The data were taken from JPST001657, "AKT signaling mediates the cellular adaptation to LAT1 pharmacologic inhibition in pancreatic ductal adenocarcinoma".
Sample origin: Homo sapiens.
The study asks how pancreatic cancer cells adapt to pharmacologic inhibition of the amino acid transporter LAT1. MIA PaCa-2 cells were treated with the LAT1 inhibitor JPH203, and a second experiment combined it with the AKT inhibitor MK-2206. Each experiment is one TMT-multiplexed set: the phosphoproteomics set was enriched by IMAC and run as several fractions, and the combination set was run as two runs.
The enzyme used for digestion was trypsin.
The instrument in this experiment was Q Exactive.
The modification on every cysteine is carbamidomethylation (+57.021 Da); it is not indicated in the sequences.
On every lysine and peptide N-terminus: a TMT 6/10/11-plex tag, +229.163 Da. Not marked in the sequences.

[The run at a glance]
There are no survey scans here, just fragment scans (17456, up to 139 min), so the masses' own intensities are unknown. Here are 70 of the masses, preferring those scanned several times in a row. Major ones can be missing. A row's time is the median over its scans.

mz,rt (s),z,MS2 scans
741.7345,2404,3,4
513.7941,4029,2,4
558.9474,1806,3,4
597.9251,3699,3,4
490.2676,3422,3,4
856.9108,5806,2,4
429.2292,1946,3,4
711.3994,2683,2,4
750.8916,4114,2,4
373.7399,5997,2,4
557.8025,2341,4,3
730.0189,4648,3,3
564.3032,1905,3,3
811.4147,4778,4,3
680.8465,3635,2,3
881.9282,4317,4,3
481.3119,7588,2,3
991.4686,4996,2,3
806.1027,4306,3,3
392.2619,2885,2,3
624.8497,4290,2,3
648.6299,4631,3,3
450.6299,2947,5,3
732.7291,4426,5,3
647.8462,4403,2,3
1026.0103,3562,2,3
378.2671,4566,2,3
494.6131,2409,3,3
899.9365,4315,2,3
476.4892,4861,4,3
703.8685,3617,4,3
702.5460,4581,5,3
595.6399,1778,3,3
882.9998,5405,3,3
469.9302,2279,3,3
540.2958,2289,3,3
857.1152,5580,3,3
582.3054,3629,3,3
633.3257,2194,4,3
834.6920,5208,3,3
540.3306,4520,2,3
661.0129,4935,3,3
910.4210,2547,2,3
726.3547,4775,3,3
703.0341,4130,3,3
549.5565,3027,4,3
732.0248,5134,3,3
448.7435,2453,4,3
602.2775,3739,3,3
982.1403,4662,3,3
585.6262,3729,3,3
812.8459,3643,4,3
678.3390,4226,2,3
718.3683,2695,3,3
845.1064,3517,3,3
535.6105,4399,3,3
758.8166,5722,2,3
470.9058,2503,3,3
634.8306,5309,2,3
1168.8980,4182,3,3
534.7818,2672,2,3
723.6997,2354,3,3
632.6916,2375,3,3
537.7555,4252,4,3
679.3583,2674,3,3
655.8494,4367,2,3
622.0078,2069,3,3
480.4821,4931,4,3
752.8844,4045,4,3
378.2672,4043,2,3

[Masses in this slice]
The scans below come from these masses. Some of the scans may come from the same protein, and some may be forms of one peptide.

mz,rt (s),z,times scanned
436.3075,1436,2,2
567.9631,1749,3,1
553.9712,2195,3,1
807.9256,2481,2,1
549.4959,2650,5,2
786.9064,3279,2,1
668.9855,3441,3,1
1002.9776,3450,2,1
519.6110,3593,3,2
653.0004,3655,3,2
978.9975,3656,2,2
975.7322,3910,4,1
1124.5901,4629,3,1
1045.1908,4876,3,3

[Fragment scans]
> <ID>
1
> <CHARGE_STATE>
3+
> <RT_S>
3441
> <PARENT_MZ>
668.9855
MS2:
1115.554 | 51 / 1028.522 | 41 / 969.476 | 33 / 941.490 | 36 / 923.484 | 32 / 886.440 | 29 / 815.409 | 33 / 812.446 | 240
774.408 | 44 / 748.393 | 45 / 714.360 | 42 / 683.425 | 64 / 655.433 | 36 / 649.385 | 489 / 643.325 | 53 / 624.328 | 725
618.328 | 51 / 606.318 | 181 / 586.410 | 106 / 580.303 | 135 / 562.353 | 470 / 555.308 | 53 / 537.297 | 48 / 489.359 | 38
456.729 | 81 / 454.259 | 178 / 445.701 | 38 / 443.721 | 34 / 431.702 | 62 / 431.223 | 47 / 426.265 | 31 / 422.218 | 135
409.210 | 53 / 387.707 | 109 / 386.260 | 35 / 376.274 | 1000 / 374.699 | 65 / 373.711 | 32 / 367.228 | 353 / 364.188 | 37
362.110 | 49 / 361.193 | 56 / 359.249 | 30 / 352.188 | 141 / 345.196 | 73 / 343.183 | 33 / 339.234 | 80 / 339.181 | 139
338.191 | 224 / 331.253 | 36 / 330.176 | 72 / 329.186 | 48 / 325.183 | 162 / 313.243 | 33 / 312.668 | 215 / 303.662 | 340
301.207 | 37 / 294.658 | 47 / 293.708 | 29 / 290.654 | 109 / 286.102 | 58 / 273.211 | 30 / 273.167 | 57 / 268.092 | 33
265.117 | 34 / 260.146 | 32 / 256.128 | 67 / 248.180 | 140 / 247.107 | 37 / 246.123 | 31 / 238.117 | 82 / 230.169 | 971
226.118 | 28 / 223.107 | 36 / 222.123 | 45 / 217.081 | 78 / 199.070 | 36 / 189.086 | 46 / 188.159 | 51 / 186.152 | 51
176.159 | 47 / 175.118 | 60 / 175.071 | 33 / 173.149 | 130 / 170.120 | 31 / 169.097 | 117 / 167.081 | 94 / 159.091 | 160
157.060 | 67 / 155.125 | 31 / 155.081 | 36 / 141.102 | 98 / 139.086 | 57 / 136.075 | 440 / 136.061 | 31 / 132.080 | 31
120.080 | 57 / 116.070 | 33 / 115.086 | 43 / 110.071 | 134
Best candidate: HSTS[Phospho]PASSEYSWK
Match confidence: very strong, 98%
Protein: Tetratricopeptide repeat protein 14 (TTC14, Q96N46)
Peak identities:
  110.071 H immonium
  136.075 Y immonium
  141.102 internal PA-CO
  157.060 internal SS-H2O
  159.091 W immonium
  169.097 internal PA
  175.071 internal SS
  189.086 internal ST
  199.070 internal SE-H2O
  217.081 internal SE
  230.169 whole tag
  238.117 internal PAS-H2O
  256.128 internal PAS
  273.167 y2-NH3^2+
  312.668 b4-H3PO4^2+
  339.234 a1
  359.249 y1-NH3
  361.193 b5-H3PO4^2+
  367.228 b1
  376.274 y1
  426.265 a2
  445.701 b6^2+
  454.259 b2
  537.297 b3-H2O
  555.308 b3
  562.353 y2
  624.328 b4-H3PO4
  649.385 y3
  812.446 y4
  923.484 y5-H2O
  941.490 y5
  1028.522 y6
  1115.554 y7

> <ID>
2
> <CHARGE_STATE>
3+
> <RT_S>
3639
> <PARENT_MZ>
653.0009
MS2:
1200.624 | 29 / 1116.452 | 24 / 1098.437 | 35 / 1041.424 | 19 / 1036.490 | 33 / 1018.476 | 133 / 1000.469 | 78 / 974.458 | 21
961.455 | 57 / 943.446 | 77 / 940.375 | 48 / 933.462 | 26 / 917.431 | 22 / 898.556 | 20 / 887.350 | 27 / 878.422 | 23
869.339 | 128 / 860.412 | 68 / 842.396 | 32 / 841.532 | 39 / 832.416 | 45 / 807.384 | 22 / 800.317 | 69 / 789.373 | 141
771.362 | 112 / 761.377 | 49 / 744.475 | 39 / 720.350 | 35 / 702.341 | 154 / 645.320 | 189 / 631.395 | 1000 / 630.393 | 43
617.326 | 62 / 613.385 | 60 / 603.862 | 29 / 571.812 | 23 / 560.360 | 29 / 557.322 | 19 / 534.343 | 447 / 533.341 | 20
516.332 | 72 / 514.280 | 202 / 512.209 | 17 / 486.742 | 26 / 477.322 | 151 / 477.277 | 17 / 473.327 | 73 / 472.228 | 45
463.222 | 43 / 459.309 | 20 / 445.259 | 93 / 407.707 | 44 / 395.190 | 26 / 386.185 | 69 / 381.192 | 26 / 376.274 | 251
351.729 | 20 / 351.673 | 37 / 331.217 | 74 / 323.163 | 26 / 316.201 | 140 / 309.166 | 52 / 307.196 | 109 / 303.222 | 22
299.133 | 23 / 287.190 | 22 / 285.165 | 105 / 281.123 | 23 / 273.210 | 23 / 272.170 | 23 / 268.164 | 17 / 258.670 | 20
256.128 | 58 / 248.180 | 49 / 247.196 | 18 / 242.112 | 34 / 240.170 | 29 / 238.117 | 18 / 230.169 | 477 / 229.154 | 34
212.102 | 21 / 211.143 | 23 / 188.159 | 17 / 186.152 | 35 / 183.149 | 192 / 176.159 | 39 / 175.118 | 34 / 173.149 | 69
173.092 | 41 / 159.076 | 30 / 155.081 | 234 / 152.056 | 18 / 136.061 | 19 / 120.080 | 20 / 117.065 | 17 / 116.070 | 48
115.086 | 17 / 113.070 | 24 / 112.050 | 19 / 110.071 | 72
Best candidate: TNS[Phospho]MGSATGPLPGTK
Match confidence: very strong, 99%
Protein: Zinc finger protein 609 (ZNF609, O15014)
Peak identities:
  155.081 internal GP
  159.076 internal SA
  173.092 internal AT
  183.149 internal PL-CO
  211.143 internal PL
  230.169 whole tag
  238.117 internal TGP-H2O
  256.128 internal TGP
  258.670 y3-H2O^2+
  268.164 internal GPL
  303.222 a1
  307.196 y4-H2O^2+
  316.201 y4^2+
  331.217 b1
  376.274 y1
  445.259 b2
  459.309 y2-H2O
  477.322 y2
  514.280 b3-H3PO4
  516.332 y3-H2O
  534.343 y3
  613.385 y4-H2O
  631.395 y4
  645.320 b4-H3PO4
  702.341 b5-H3PO4
  744.475 y5
  789.373 b6-H3PO4
  800.317 b5
  841.532 y6
  860.412 b7-H3PO4
  869.339 b6-H2O
  887.350 b6
  898.556 y7
  940.375 b7-H2O
  961.455 b8-H3PO4
  1018.476 b9-H3PO4
  1041.424 b8-H2O
  1098.437 b9-H2O
  1116.452 b9

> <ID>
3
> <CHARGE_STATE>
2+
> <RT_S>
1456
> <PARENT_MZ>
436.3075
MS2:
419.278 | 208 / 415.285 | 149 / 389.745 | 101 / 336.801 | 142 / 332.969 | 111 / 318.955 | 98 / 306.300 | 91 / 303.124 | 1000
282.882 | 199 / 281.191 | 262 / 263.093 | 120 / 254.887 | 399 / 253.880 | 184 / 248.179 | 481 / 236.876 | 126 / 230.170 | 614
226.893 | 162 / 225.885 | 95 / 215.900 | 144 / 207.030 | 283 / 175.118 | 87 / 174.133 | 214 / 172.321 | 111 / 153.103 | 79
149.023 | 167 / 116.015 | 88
Best candidate: unidentified

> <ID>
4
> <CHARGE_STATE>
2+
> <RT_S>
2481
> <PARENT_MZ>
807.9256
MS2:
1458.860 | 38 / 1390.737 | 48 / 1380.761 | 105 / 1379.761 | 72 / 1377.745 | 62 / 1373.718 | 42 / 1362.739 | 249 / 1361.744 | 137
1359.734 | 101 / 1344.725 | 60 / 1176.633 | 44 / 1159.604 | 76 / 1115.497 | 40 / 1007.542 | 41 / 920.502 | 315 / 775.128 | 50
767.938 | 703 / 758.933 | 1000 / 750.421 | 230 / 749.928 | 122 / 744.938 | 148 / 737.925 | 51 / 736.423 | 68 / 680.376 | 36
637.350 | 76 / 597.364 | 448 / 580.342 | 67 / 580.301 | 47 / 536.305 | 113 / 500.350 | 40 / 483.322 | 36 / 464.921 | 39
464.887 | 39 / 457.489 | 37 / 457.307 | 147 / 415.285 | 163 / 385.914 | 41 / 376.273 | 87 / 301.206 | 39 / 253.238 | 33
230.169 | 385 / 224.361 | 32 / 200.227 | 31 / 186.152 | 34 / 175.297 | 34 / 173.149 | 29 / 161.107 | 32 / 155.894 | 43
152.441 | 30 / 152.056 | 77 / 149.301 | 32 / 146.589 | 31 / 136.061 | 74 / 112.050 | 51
Best candidate: ARAS[Phospho]PSVTCK
Match confidence: very strong, 99%
Protein: Zinc finger protein 609 (ZNF609, O15014)
Peak identities:
  230.169 whole tag
  301.206 b1
  376.273 y1
  457.307 b2
  500.350 a3
  536.305 y2
  597.364 b4-H3PO4
  637.350 y3
  736.423 y4
  758.933 p-H3PO4^2+
  920.502 y6

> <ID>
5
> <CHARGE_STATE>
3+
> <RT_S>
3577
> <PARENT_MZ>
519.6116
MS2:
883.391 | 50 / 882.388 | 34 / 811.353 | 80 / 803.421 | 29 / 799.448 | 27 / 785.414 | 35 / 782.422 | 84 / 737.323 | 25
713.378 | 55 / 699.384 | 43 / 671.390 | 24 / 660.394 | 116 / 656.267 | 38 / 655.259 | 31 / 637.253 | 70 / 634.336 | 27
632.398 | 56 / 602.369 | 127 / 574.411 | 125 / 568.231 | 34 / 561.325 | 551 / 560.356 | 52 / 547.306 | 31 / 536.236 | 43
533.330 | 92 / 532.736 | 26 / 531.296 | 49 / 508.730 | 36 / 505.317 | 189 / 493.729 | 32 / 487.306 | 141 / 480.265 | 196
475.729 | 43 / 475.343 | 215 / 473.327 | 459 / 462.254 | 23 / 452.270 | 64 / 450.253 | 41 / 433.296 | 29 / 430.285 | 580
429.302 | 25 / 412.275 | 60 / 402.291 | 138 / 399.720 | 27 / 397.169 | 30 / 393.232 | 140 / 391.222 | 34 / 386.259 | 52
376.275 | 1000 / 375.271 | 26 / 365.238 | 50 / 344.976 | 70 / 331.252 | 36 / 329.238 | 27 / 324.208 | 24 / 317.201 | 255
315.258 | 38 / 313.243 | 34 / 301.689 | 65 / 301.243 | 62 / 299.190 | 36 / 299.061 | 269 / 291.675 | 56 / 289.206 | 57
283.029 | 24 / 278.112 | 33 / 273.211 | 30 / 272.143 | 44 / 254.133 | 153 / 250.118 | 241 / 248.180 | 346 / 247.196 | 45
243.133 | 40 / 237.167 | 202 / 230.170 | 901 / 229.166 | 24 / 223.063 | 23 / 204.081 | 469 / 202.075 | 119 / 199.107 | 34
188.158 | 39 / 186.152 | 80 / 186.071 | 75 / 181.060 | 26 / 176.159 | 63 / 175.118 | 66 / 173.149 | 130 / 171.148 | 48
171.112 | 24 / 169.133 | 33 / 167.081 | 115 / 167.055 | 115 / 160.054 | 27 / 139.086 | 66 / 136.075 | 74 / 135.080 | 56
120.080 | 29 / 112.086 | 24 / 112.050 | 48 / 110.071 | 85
Best candidate: SIMVQS[Phospho]PEK
Match confidence: very strong, 99%
Protein: Bifunctional 3'-5' exonuclease/ATP-dependent helicase WRN (WRN, Q14191)
Peak identities:
  230.170 whole tag
  289.206 a1
  301.689 y3^2+
  317.201 b1
  376.275 y1
  402.291 a2
  412.275 b2-H2O
  430.285 b2
  487.306 y2-H2O
  505.317 y2
  533.330 a3
  561.325 b3
  602.369 y3
  632.398 a4
  660.394 b4
  671.390 y4-H3PO4
  799.448 y5-H3PO4

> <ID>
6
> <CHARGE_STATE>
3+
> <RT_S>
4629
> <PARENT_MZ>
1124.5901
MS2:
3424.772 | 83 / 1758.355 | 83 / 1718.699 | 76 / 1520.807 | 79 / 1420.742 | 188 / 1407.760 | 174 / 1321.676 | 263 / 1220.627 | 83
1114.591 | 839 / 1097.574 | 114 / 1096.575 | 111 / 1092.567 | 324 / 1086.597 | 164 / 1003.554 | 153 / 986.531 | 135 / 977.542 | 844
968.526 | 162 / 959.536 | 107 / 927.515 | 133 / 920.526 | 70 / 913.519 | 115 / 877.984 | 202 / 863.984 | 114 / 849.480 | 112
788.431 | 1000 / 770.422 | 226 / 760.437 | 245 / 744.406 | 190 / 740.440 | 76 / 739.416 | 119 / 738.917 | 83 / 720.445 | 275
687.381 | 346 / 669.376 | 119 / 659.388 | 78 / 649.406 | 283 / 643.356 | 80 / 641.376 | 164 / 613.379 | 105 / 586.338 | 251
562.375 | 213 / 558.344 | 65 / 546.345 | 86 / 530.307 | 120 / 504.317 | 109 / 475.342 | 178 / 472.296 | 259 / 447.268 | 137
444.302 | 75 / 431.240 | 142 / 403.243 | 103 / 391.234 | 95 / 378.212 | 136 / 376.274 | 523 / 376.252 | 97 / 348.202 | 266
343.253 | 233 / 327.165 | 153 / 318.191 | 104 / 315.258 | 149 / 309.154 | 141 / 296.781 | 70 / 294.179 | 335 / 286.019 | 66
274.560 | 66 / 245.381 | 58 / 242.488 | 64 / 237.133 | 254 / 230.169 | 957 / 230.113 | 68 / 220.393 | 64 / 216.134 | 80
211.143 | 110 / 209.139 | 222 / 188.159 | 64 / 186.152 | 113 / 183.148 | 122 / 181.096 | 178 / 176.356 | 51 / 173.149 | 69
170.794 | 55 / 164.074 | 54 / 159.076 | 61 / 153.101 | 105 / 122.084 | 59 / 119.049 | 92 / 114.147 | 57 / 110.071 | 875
Best candidate: LENTTPTQPLT[Phospho]PLHVVTQN[Deamidated]GAEASSVK
Match confidence: strong, 90%
Protein: Zinc finger protein 609 (ZNF609, O15014)
Peak identities:
  110.071 H immonium
  159.076 internal AS
  183.148 internal PL-CO
  209.139 internal HV-CO
  211.143 internal PL
  230.113 internal TQ
  230.169 whole tag
  237.133 internal HV
  309.154 internal PTQ-H2O
  315.258 a1
  327.165 internal PTQ
  343.253 b1
  348.202 internal PLH
  376.274 y1
  444.302 a2
  447.268 internal PLHV
  472.296 b2
  475.342 y2
  558.344 a3
  562.375 y3
  586.338 b3
  649.406 y4
  659.388 a4
  669.376 b4-H2O
  687.381 b4
  720.445 y5
  760.437 a5
  770.422 b5-H2O
  788.431 b5
  849.480 y6
  877.984 b14-H3PO4^2+
  920.526 y7
  927.515 b15-H3PO4^2+
  959.536 y8-H2O
  968.526 b7-H2O
  977.542 y8
  986.531 b7
  1086.597 a8
  1092.567 y9
  1096.575 b8-H2O
  1097.574 b8-H2O isotope
  1114.591 b8
  1220.627 y10
  1321.676 y11
  1407.760 b11-H3PO4
  1420.742 y12

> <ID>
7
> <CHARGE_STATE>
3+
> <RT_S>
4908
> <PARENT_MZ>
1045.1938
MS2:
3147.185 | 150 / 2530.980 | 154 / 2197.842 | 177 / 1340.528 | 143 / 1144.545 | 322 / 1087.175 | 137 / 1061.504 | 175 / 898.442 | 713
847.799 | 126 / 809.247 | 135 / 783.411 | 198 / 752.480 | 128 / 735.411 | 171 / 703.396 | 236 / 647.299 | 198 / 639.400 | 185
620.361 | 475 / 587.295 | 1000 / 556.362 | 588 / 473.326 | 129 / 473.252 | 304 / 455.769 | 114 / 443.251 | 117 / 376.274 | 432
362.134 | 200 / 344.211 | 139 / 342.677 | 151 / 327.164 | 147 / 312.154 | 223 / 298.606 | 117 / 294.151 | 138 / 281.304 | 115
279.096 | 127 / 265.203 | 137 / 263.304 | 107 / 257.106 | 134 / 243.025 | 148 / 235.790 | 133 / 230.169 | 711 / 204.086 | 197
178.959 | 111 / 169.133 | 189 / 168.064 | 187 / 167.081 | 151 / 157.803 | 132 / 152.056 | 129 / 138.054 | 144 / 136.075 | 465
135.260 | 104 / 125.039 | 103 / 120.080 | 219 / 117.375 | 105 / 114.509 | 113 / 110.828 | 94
Best candidate: NENPVDYTVQIPPSTTYAIT[Phospho]PM[Oxidation]K
Match confidence: strong, 85%
Protein: Interleukin enhancer-binding factor 3 (ILF3, Q12906)
Peak identities:
  136.075 Y immonium
  230.169 whole tag
  312.154 internal PVD
  344.211 b1
  376.274 y1
  473.252 b2
  556.362 y3-CH4SO
  587.295 b3
  620.361 y3
  647.299 internal PPSTTY
  703.396 y4-H3PO4
  783.411 b5
  898.442 b6
  1061.504 b7
  1144.545 b8-H2O

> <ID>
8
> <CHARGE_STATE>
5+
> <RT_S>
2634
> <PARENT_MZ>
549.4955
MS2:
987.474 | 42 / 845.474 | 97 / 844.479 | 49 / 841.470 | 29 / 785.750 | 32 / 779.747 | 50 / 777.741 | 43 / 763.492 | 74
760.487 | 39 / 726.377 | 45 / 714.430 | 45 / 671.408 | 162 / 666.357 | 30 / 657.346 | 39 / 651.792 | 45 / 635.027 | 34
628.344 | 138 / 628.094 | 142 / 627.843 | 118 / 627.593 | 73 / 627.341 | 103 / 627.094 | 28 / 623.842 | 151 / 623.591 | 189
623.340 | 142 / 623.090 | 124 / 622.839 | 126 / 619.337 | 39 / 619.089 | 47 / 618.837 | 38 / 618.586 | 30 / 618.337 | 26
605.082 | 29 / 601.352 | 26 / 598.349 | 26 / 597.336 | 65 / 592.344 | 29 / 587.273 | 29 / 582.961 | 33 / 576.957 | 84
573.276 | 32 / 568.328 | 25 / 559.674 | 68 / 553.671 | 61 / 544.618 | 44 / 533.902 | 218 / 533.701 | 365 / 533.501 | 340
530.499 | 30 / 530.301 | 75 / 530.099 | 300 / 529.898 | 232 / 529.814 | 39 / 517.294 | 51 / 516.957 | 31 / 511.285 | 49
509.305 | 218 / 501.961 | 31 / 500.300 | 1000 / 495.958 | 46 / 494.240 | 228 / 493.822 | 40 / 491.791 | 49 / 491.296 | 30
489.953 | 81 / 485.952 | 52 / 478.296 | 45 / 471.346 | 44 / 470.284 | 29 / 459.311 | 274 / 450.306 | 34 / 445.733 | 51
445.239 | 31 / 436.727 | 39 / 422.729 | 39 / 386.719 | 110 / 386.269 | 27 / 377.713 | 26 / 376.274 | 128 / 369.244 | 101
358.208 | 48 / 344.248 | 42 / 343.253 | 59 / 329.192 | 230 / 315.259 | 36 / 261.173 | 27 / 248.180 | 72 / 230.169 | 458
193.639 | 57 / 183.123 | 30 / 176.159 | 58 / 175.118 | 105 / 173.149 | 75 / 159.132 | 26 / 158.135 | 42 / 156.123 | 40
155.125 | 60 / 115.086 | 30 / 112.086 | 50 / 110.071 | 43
Best candidate: RPMEEDGEEKS[Phospho]PSKK
Match confidence: moderate, 75%
Also possible: RPMEEDGEEKSPS[Phospho]KK (very weak, 15%)
Same sequence; the site is what is uncertain.
Protein: Interleukin enhancer-binding factor 3 (ILF3, Q12906)
Peak identities, assuming the first:
  112.086 R-NH3 immonium
  193.639 b1^2+
  230.169 whole tag
  376.274 y1
  386.269 b1
  436.727 b5^2+
  450.306 y4-H2O^2+
  459.311 y4^2+
  493.822 y5-H3PO4^2+
  494.240 b6^2+
  529.898 p-H3PO4^5+
  530.099 p-H3PO4^5+ isotope
  530.301 p-H3PO4^5+ 2nd isotope
  530.499 p-H3PO4^5+ 3rd isotope
  587.273 b8^2+
  597.336 b3-NH3
  651.792 b9^2+
  726.377 b4-NH3
  841.470 y8-H2O^2+
  987.474 b6

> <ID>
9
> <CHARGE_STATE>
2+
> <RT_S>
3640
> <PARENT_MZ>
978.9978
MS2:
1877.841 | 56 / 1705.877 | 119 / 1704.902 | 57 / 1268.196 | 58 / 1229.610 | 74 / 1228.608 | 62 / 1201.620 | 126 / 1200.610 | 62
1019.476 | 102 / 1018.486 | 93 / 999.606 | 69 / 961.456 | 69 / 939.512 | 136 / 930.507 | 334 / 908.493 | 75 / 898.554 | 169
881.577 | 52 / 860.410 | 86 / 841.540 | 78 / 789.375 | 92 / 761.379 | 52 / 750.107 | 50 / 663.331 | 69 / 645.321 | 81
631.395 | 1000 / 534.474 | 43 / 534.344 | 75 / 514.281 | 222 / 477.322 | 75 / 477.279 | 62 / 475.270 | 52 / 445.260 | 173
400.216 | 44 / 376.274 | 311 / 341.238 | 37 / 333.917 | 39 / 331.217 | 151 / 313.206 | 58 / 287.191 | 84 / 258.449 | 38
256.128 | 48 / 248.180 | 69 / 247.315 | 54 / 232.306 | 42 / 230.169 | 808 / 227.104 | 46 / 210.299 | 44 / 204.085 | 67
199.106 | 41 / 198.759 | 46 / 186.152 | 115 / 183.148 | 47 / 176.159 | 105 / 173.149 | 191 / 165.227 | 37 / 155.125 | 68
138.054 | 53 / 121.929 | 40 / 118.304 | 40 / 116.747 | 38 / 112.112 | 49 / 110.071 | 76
Same neutral mass as scan 2, at another charge and at about the same time. A modification may sit on another residue here, which would move the fragments between the two sites. Recurring here: scan 2's b1, b2, y1, y2, y3, y4, y6 and y7.
Best candidate: TNSMGS[Phospho]ATGPLPGTK
Match confidence: moderate, 65%
Also possible: TNS[Phospho]MGSATGPLPGTK (very weak, 30%)
Same sequence; the site is what is uncertain.
Protein: Zinc finger protein 609 (ZNF609, O15014)
Peak identities, assuming the first:
  230.169 whole tag
  256.128 internal TGP
  331.217 b1
  376.274 y1
  445.260 b2
  477.322 y2
  514.281 b3-H2O
  534.344 y3
  631.395 y4
  645.321 b4-H2O
  663.331 b4
  789.375 b6-H3PO4
  841.540 y6
  860.410 b7-H3PO4
  898.554 y7
  961.456 b8-H3PO4
  999.606 y8
  1018.486 b9-H3PO4
  1228.608 b11-H3PO4
  1229.610 b11-H3PO4 isotope

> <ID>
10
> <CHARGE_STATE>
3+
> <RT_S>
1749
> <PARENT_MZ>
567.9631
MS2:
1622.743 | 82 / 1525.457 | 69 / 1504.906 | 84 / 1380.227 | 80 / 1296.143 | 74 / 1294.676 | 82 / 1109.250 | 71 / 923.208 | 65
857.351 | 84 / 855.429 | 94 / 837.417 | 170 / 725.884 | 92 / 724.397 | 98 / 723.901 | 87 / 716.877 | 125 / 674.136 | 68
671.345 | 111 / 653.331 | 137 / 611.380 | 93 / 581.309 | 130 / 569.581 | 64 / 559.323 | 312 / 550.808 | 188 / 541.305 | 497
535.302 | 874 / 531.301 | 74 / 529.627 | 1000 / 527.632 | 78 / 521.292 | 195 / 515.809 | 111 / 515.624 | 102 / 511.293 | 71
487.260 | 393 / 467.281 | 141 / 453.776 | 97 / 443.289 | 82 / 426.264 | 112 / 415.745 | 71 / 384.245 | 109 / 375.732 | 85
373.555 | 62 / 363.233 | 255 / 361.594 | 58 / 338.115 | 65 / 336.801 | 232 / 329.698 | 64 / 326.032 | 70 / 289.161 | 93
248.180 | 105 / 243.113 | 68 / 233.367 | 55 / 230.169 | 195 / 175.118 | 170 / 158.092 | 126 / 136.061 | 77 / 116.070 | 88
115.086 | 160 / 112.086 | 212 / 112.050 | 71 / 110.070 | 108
Best candidate: GRPARPS[Phospho]PSPTGGR
Match confidence: strong, 95%
Protein: Centrosomal protein CCDC61 (CCDC61, Q9Y6R9)
Peak identities:
  112.086 R-NH3 immonium
  158.092 y1-NH3
  175.118 y1
  230.169 whole tag
  289.161 y3
  375.732 b5-NH3^2+
  384.245 b5^2+
  426.264 b2-NH3
  443.289 b2
  467.281 b7-H3PO4^2+
  487.260 y5
  515.809 b8-H3PO4^2+
  535.302 p-H3PO4^3+
  559.323 b9-H3PO4^2+
  581.309 y12-H3PO4^2+
  611.380 b4
  653.331 y7-H2O
  671.345 y7
  837.417 y9-H3PO4

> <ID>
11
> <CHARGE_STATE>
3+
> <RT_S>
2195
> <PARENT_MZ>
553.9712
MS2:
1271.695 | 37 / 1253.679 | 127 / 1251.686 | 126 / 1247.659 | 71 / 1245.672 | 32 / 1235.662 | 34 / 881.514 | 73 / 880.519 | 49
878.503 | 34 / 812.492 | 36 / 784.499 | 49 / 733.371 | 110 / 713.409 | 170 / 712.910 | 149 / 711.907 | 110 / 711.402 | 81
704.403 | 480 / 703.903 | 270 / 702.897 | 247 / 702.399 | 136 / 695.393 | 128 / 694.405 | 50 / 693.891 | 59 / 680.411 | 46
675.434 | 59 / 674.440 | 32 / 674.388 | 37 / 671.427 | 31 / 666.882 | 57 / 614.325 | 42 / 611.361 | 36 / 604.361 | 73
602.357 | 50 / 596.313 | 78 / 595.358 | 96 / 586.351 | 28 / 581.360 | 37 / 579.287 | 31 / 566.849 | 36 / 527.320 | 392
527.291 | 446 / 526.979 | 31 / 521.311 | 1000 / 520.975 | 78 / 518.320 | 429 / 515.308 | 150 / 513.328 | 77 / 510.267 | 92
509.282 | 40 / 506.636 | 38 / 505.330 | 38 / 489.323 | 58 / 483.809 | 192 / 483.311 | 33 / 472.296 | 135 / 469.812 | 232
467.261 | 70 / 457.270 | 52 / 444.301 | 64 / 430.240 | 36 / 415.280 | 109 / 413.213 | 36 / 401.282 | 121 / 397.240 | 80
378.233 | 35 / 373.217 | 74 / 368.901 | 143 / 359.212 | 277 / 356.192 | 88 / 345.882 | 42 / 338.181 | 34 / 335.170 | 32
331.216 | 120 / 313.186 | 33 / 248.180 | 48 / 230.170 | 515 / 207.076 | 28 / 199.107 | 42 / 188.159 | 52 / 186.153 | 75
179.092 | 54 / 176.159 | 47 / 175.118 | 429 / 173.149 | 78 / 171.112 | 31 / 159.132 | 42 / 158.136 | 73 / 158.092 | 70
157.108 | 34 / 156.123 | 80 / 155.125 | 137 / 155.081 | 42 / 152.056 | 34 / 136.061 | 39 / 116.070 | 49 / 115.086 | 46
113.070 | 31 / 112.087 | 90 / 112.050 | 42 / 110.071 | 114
Best candidate: EIKHS[Phospho]PGPTR
Match confidence: very strong, 99%
Protein: Optineurin (OPTN, Q96CV9)
Peak identities:
  110.071 H immonium
  112.087 R-NH3 immonium
  157.108 y1-H2O
  158.092 y1-NH3
  175.118 y1
  230.170 whole tag
  331.216 a1
  356.192 y3-NH3
  359.212 b1
  373.217 y3
  413.213 y4-NH3
  415.280 b3^2+
  430.240 y4
  444.301 a2
  472.296 b2
  483.809 b4^2+
  509.282 y5-H2O
  510.267 y5-NH3
  518.320 b5-H3PO4^2+
  521.311 p-H3PO4^3+
  527.291 y5
  566.849 b6-H3PO4^2+
  595.358 b7-H3PO4^2+
  596.313 y6-H3PO4
  602.357 y9-H3PO4^2+
  694.405 b9-H3PO4^2+
  733.371 y7-H3PO4

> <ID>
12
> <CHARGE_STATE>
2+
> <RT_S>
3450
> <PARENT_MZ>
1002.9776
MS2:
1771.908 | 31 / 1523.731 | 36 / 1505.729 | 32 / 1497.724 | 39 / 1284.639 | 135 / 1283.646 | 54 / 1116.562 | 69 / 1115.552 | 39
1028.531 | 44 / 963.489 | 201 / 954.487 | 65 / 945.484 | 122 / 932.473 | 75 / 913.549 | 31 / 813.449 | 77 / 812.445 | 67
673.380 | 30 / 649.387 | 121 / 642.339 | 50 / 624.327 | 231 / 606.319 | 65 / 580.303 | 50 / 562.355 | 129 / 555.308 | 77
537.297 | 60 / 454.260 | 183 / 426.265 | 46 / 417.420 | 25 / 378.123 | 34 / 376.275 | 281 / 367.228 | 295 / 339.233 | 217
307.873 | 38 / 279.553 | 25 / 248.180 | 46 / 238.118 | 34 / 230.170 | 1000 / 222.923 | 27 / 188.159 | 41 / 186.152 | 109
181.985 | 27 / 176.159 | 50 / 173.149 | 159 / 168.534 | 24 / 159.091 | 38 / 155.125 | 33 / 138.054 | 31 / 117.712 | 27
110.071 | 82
Same neutral mass as scan 1, at another charge and at about the same time. Shared peaks include scan 1's b2, b3, y1, y2, y3, y4, y6 and y7.
Best candidate: HSTS[Phospho]PASSEYSWK
Match confidence: very strong, 98%
Protein: Tetratricopeptide repeat protein 14 (TTC14, Q96N46)
Peak identities:
  110.071 H immonium
  159.091 W immonium
  230.170 whole tag
  339.233 a1
  367.228 b1
  376.275 y1
  426.265 a2
  454.260 b2
  537.297 b3-H2O
  555.308 b3
  562.355 y2
  624.327 b4-H3PO4
  649.387 y3
  812.445 y4
  1028.531 y6
  1115.552 y7
  1283.646 y9

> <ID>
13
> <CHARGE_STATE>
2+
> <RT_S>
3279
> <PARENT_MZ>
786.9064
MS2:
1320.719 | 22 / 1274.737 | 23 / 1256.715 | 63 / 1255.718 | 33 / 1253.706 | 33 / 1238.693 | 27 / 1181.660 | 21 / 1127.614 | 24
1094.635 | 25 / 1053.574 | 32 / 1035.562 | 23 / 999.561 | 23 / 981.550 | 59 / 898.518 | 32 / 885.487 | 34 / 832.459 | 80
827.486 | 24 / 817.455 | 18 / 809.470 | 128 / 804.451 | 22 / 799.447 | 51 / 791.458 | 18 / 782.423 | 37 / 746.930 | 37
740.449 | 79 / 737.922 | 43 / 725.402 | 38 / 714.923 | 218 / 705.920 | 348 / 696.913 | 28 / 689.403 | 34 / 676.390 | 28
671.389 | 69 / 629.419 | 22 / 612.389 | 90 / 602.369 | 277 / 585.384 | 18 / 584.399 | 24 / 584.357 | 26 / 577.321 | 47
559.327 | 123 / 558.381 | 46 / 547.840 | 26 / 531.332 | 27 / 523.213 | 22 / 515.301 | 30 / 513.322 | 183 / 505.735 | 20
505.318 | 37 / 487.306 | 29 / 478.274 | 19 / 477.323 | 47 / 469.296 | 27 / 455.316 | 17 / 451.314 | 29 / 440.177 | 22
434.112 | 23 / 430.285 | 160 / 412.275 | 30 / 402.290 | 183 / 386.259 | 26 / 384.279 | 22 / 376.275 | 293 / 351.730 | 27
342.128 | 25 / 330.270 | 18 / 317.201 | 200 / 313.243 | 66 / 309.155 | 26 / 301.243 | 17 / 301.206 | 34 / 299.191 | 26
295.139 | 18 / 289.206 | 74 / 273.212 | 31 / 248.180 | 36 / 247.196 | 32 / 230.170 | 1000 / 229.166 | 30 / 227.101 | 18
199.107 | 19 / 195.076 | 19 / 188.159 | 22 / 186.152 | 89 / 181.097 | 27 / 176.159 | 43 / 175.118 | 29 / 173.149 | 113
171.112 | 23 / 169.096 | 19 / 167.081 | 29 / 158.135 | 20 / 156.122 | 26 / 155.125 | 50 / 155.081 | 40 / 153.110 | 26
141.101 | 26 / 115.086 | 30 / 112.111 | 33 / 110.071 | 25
Compared with scan 5, this peptide measures about 15.99 Da heavier. Recurring here: scan 5's b1, b2, y1, y2 and y3. Moved by the same mass: that scan's b3 to 577.321, b4 to 676.390.
Best candidate: SIM[Oxidation]VQS[Phospho]PEK
Match confidence: very strong, 99%
Protein: Bifunctional 3'-5' exonuclease/ATP-dependent helicase WRN (WRN, Q14191)
Peak identities:
  230.170 whole tag
  289.206 a1
  317.201 b1
  376.275 y1
  402.290 a2
  412.275 b2-H2O
  430.285 b2
  487.306 y2-H2O
  505.318 y2
  513.322 b3-CH4SO
  577.321 b3
  584.357 y3-H2O
  602.369 y3
  612.389 b4-CH4SO
  671.389 y4-H3PO4
  676.390 b4
  737.922 p-H3PO4^2+
  740.449 b5-CH4SO
  799.447 y5-H3PO4
  804.451 b5
  898.518 y6-H3PO4

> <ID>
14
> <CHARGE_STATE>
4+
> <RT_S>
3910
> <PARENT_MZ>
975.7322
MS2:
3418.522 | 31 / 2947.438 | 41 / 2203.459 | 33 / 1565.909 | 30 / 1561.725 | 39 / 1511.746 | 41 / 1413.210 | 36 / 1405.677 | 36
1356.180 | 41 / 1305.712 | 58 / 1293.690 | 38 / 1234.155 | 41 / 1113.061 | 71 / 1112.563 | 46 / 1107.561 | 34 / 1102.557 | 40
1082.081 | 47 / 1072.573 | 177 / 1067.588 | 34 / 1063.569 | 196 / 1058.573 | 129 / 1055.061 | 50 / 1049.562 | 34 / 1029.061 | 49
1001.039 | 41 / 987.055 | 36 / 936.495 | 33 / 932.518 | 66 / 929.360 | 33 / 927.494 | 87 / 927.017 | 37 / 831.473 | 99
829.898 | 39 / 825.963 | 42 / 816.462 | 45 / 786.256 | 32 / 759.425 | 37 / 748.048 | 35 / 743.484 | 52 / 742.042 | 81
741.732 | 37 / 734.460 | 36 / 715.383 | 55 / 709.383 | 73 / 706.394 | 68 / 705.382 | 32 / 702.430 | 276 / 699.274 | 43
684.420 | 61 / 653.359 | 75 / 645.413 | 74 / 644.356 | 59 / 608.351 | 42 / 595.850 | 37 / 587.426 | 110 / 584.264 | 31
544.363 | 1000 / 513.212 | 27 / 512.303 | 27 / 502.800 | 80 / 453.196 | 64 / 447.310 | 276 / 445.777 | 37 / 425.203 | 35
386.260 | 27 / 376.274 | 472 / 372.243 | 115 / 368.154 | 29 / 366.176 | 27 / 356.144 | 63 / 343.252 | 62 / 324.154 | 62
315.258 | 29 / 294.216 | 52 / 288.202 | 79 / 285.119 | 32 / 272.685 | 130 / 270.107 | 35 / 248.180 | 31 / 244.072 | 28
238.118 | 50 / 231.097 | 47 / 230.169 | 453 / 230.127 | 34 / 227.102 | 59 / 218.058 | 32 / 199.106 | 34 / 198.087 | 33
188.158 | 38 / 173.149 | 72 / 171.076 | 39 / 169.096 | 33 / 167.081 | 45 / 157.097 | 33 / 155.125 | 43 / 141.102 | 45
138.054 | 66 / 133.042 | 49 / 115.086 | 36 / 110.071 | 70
Best candidate: KSS[Phospho]FNVSDVARPEAAGSPPEEGGCTEGTPAK
Match confidence: moderate, 65%
Also possible: KS[Phospho]SFNVSDVARPEAAGSPPEEGGCTEGTPAK (very weak, 35%)
Same sequence; the site is what is uncertain.
Protein: Rho GTPase-activating protein 45 (ARHGAP45, Q92619)
Peak identities, assuming the first:
  133.042 C(cam) immonium
  141.102 internal PA-CO
  169.096 internal PA
  199.106 internal TP
  218.058 internal GC
  227.102 internal PE
  230.169 whole tag
  231.097 internal TE
  272.685 y3^2+
  294.216 b1^2+
  324.154 internal PPE
  356.144 internal PEE
  372.243 b3-H3PO4^2+
  376.274 y1
  445.777 b4-H3PO4^2+
  447.310 y2
  453.196 internal PPEE
  502.800 b5-H3PO4^2+
  544.363 y3
  587.426 b1
  595.850 b7-H3PO4^2+
  645.413 y4
  653.359 b8-H3PO4^2+
  684.420 y5-H2O
  702.430 y5
  743.484 b3-H3PO4
  748.048 b17^3+
  816.462 b11-H3PO4^2+
  829.898 y14^2+
  831.473 y6
  932.518 y7
  1029.061 b16-H3PO4^2+
  1072.573 b17-H3PO4^2+
  1102.557 b5
  1112.563 b17-H2O^2+
  1113.061 b17-H2O^2+ isotope
  1234.155 b20-H3PO4^2+
  1305.712 b8-H3PO4
  1561.725 y13

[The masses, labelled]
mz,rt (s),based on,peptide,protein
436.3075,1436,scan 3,unassigned,-
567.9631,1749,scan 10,GRPARPS[Phospho]PSPTGGR,CCDC61
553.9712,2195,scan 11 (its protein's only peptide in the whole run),EIKHS[Phospho]PGPTR,OPTN (rests on one peptide)
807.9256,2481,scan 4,ARAS[Phospho]PSVTCK,ZNF609
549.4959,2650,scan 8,RPMEEDGEEKS[Phospho]PSKK (site uncertain),ILF3
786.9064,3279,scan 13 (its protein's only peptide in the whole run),SIM[Oxidation]VQS[Phospho]PEK,WRN (rests on one peptide)
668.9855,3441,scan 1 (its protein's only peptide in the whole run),HSTS[Phospho]PASSEYSWK,TTC14 (rests on one peptide)
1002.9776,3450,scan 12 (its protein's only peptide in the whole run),HSTS[Phospho]PASSEYSWK,TTC14 (rests on one peptide)
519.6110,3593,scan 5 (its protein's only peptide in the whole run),SIMVQS[Phospho]PEK,WRN (rests on one peptide)
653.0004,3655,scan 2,TNS[Phospho]MGSATGPLPGTK,ZNF609
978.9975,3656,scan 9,TNSMGS[Phospho]ATGPLPGTK (site uncertain),ZNF609
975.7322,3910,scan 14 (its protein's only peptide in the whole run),KSS[Phospho]FNVSDVARPEAAGSPPEEGGCTEGTPAK (site uncertain),ARHGAP45 (rests on one peptide)
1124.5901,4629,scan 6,LENTTPTQPLT[Phospho]PLHVVTQN[Deamidated]GAEASSVK,ZNF609
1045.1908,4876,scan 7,NENPVDYTVQIPPSTTYAIT[Phospho]PM[Oxidation]K,ILF3

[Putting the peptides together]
- Scans 2, 4, 6 and 9: 3 peptides of Zinc finger protein 609 (ZNF609, O15014). These scans cover residues 465-479, 813-839 and 1282-1291 of its 1411 residues.
- Scans 7 and 8: 2 peptides of Interleukin enhancer-binding factor 3 (ILF3, Q12906). These scans cover residues 349-386 of its 894 residues.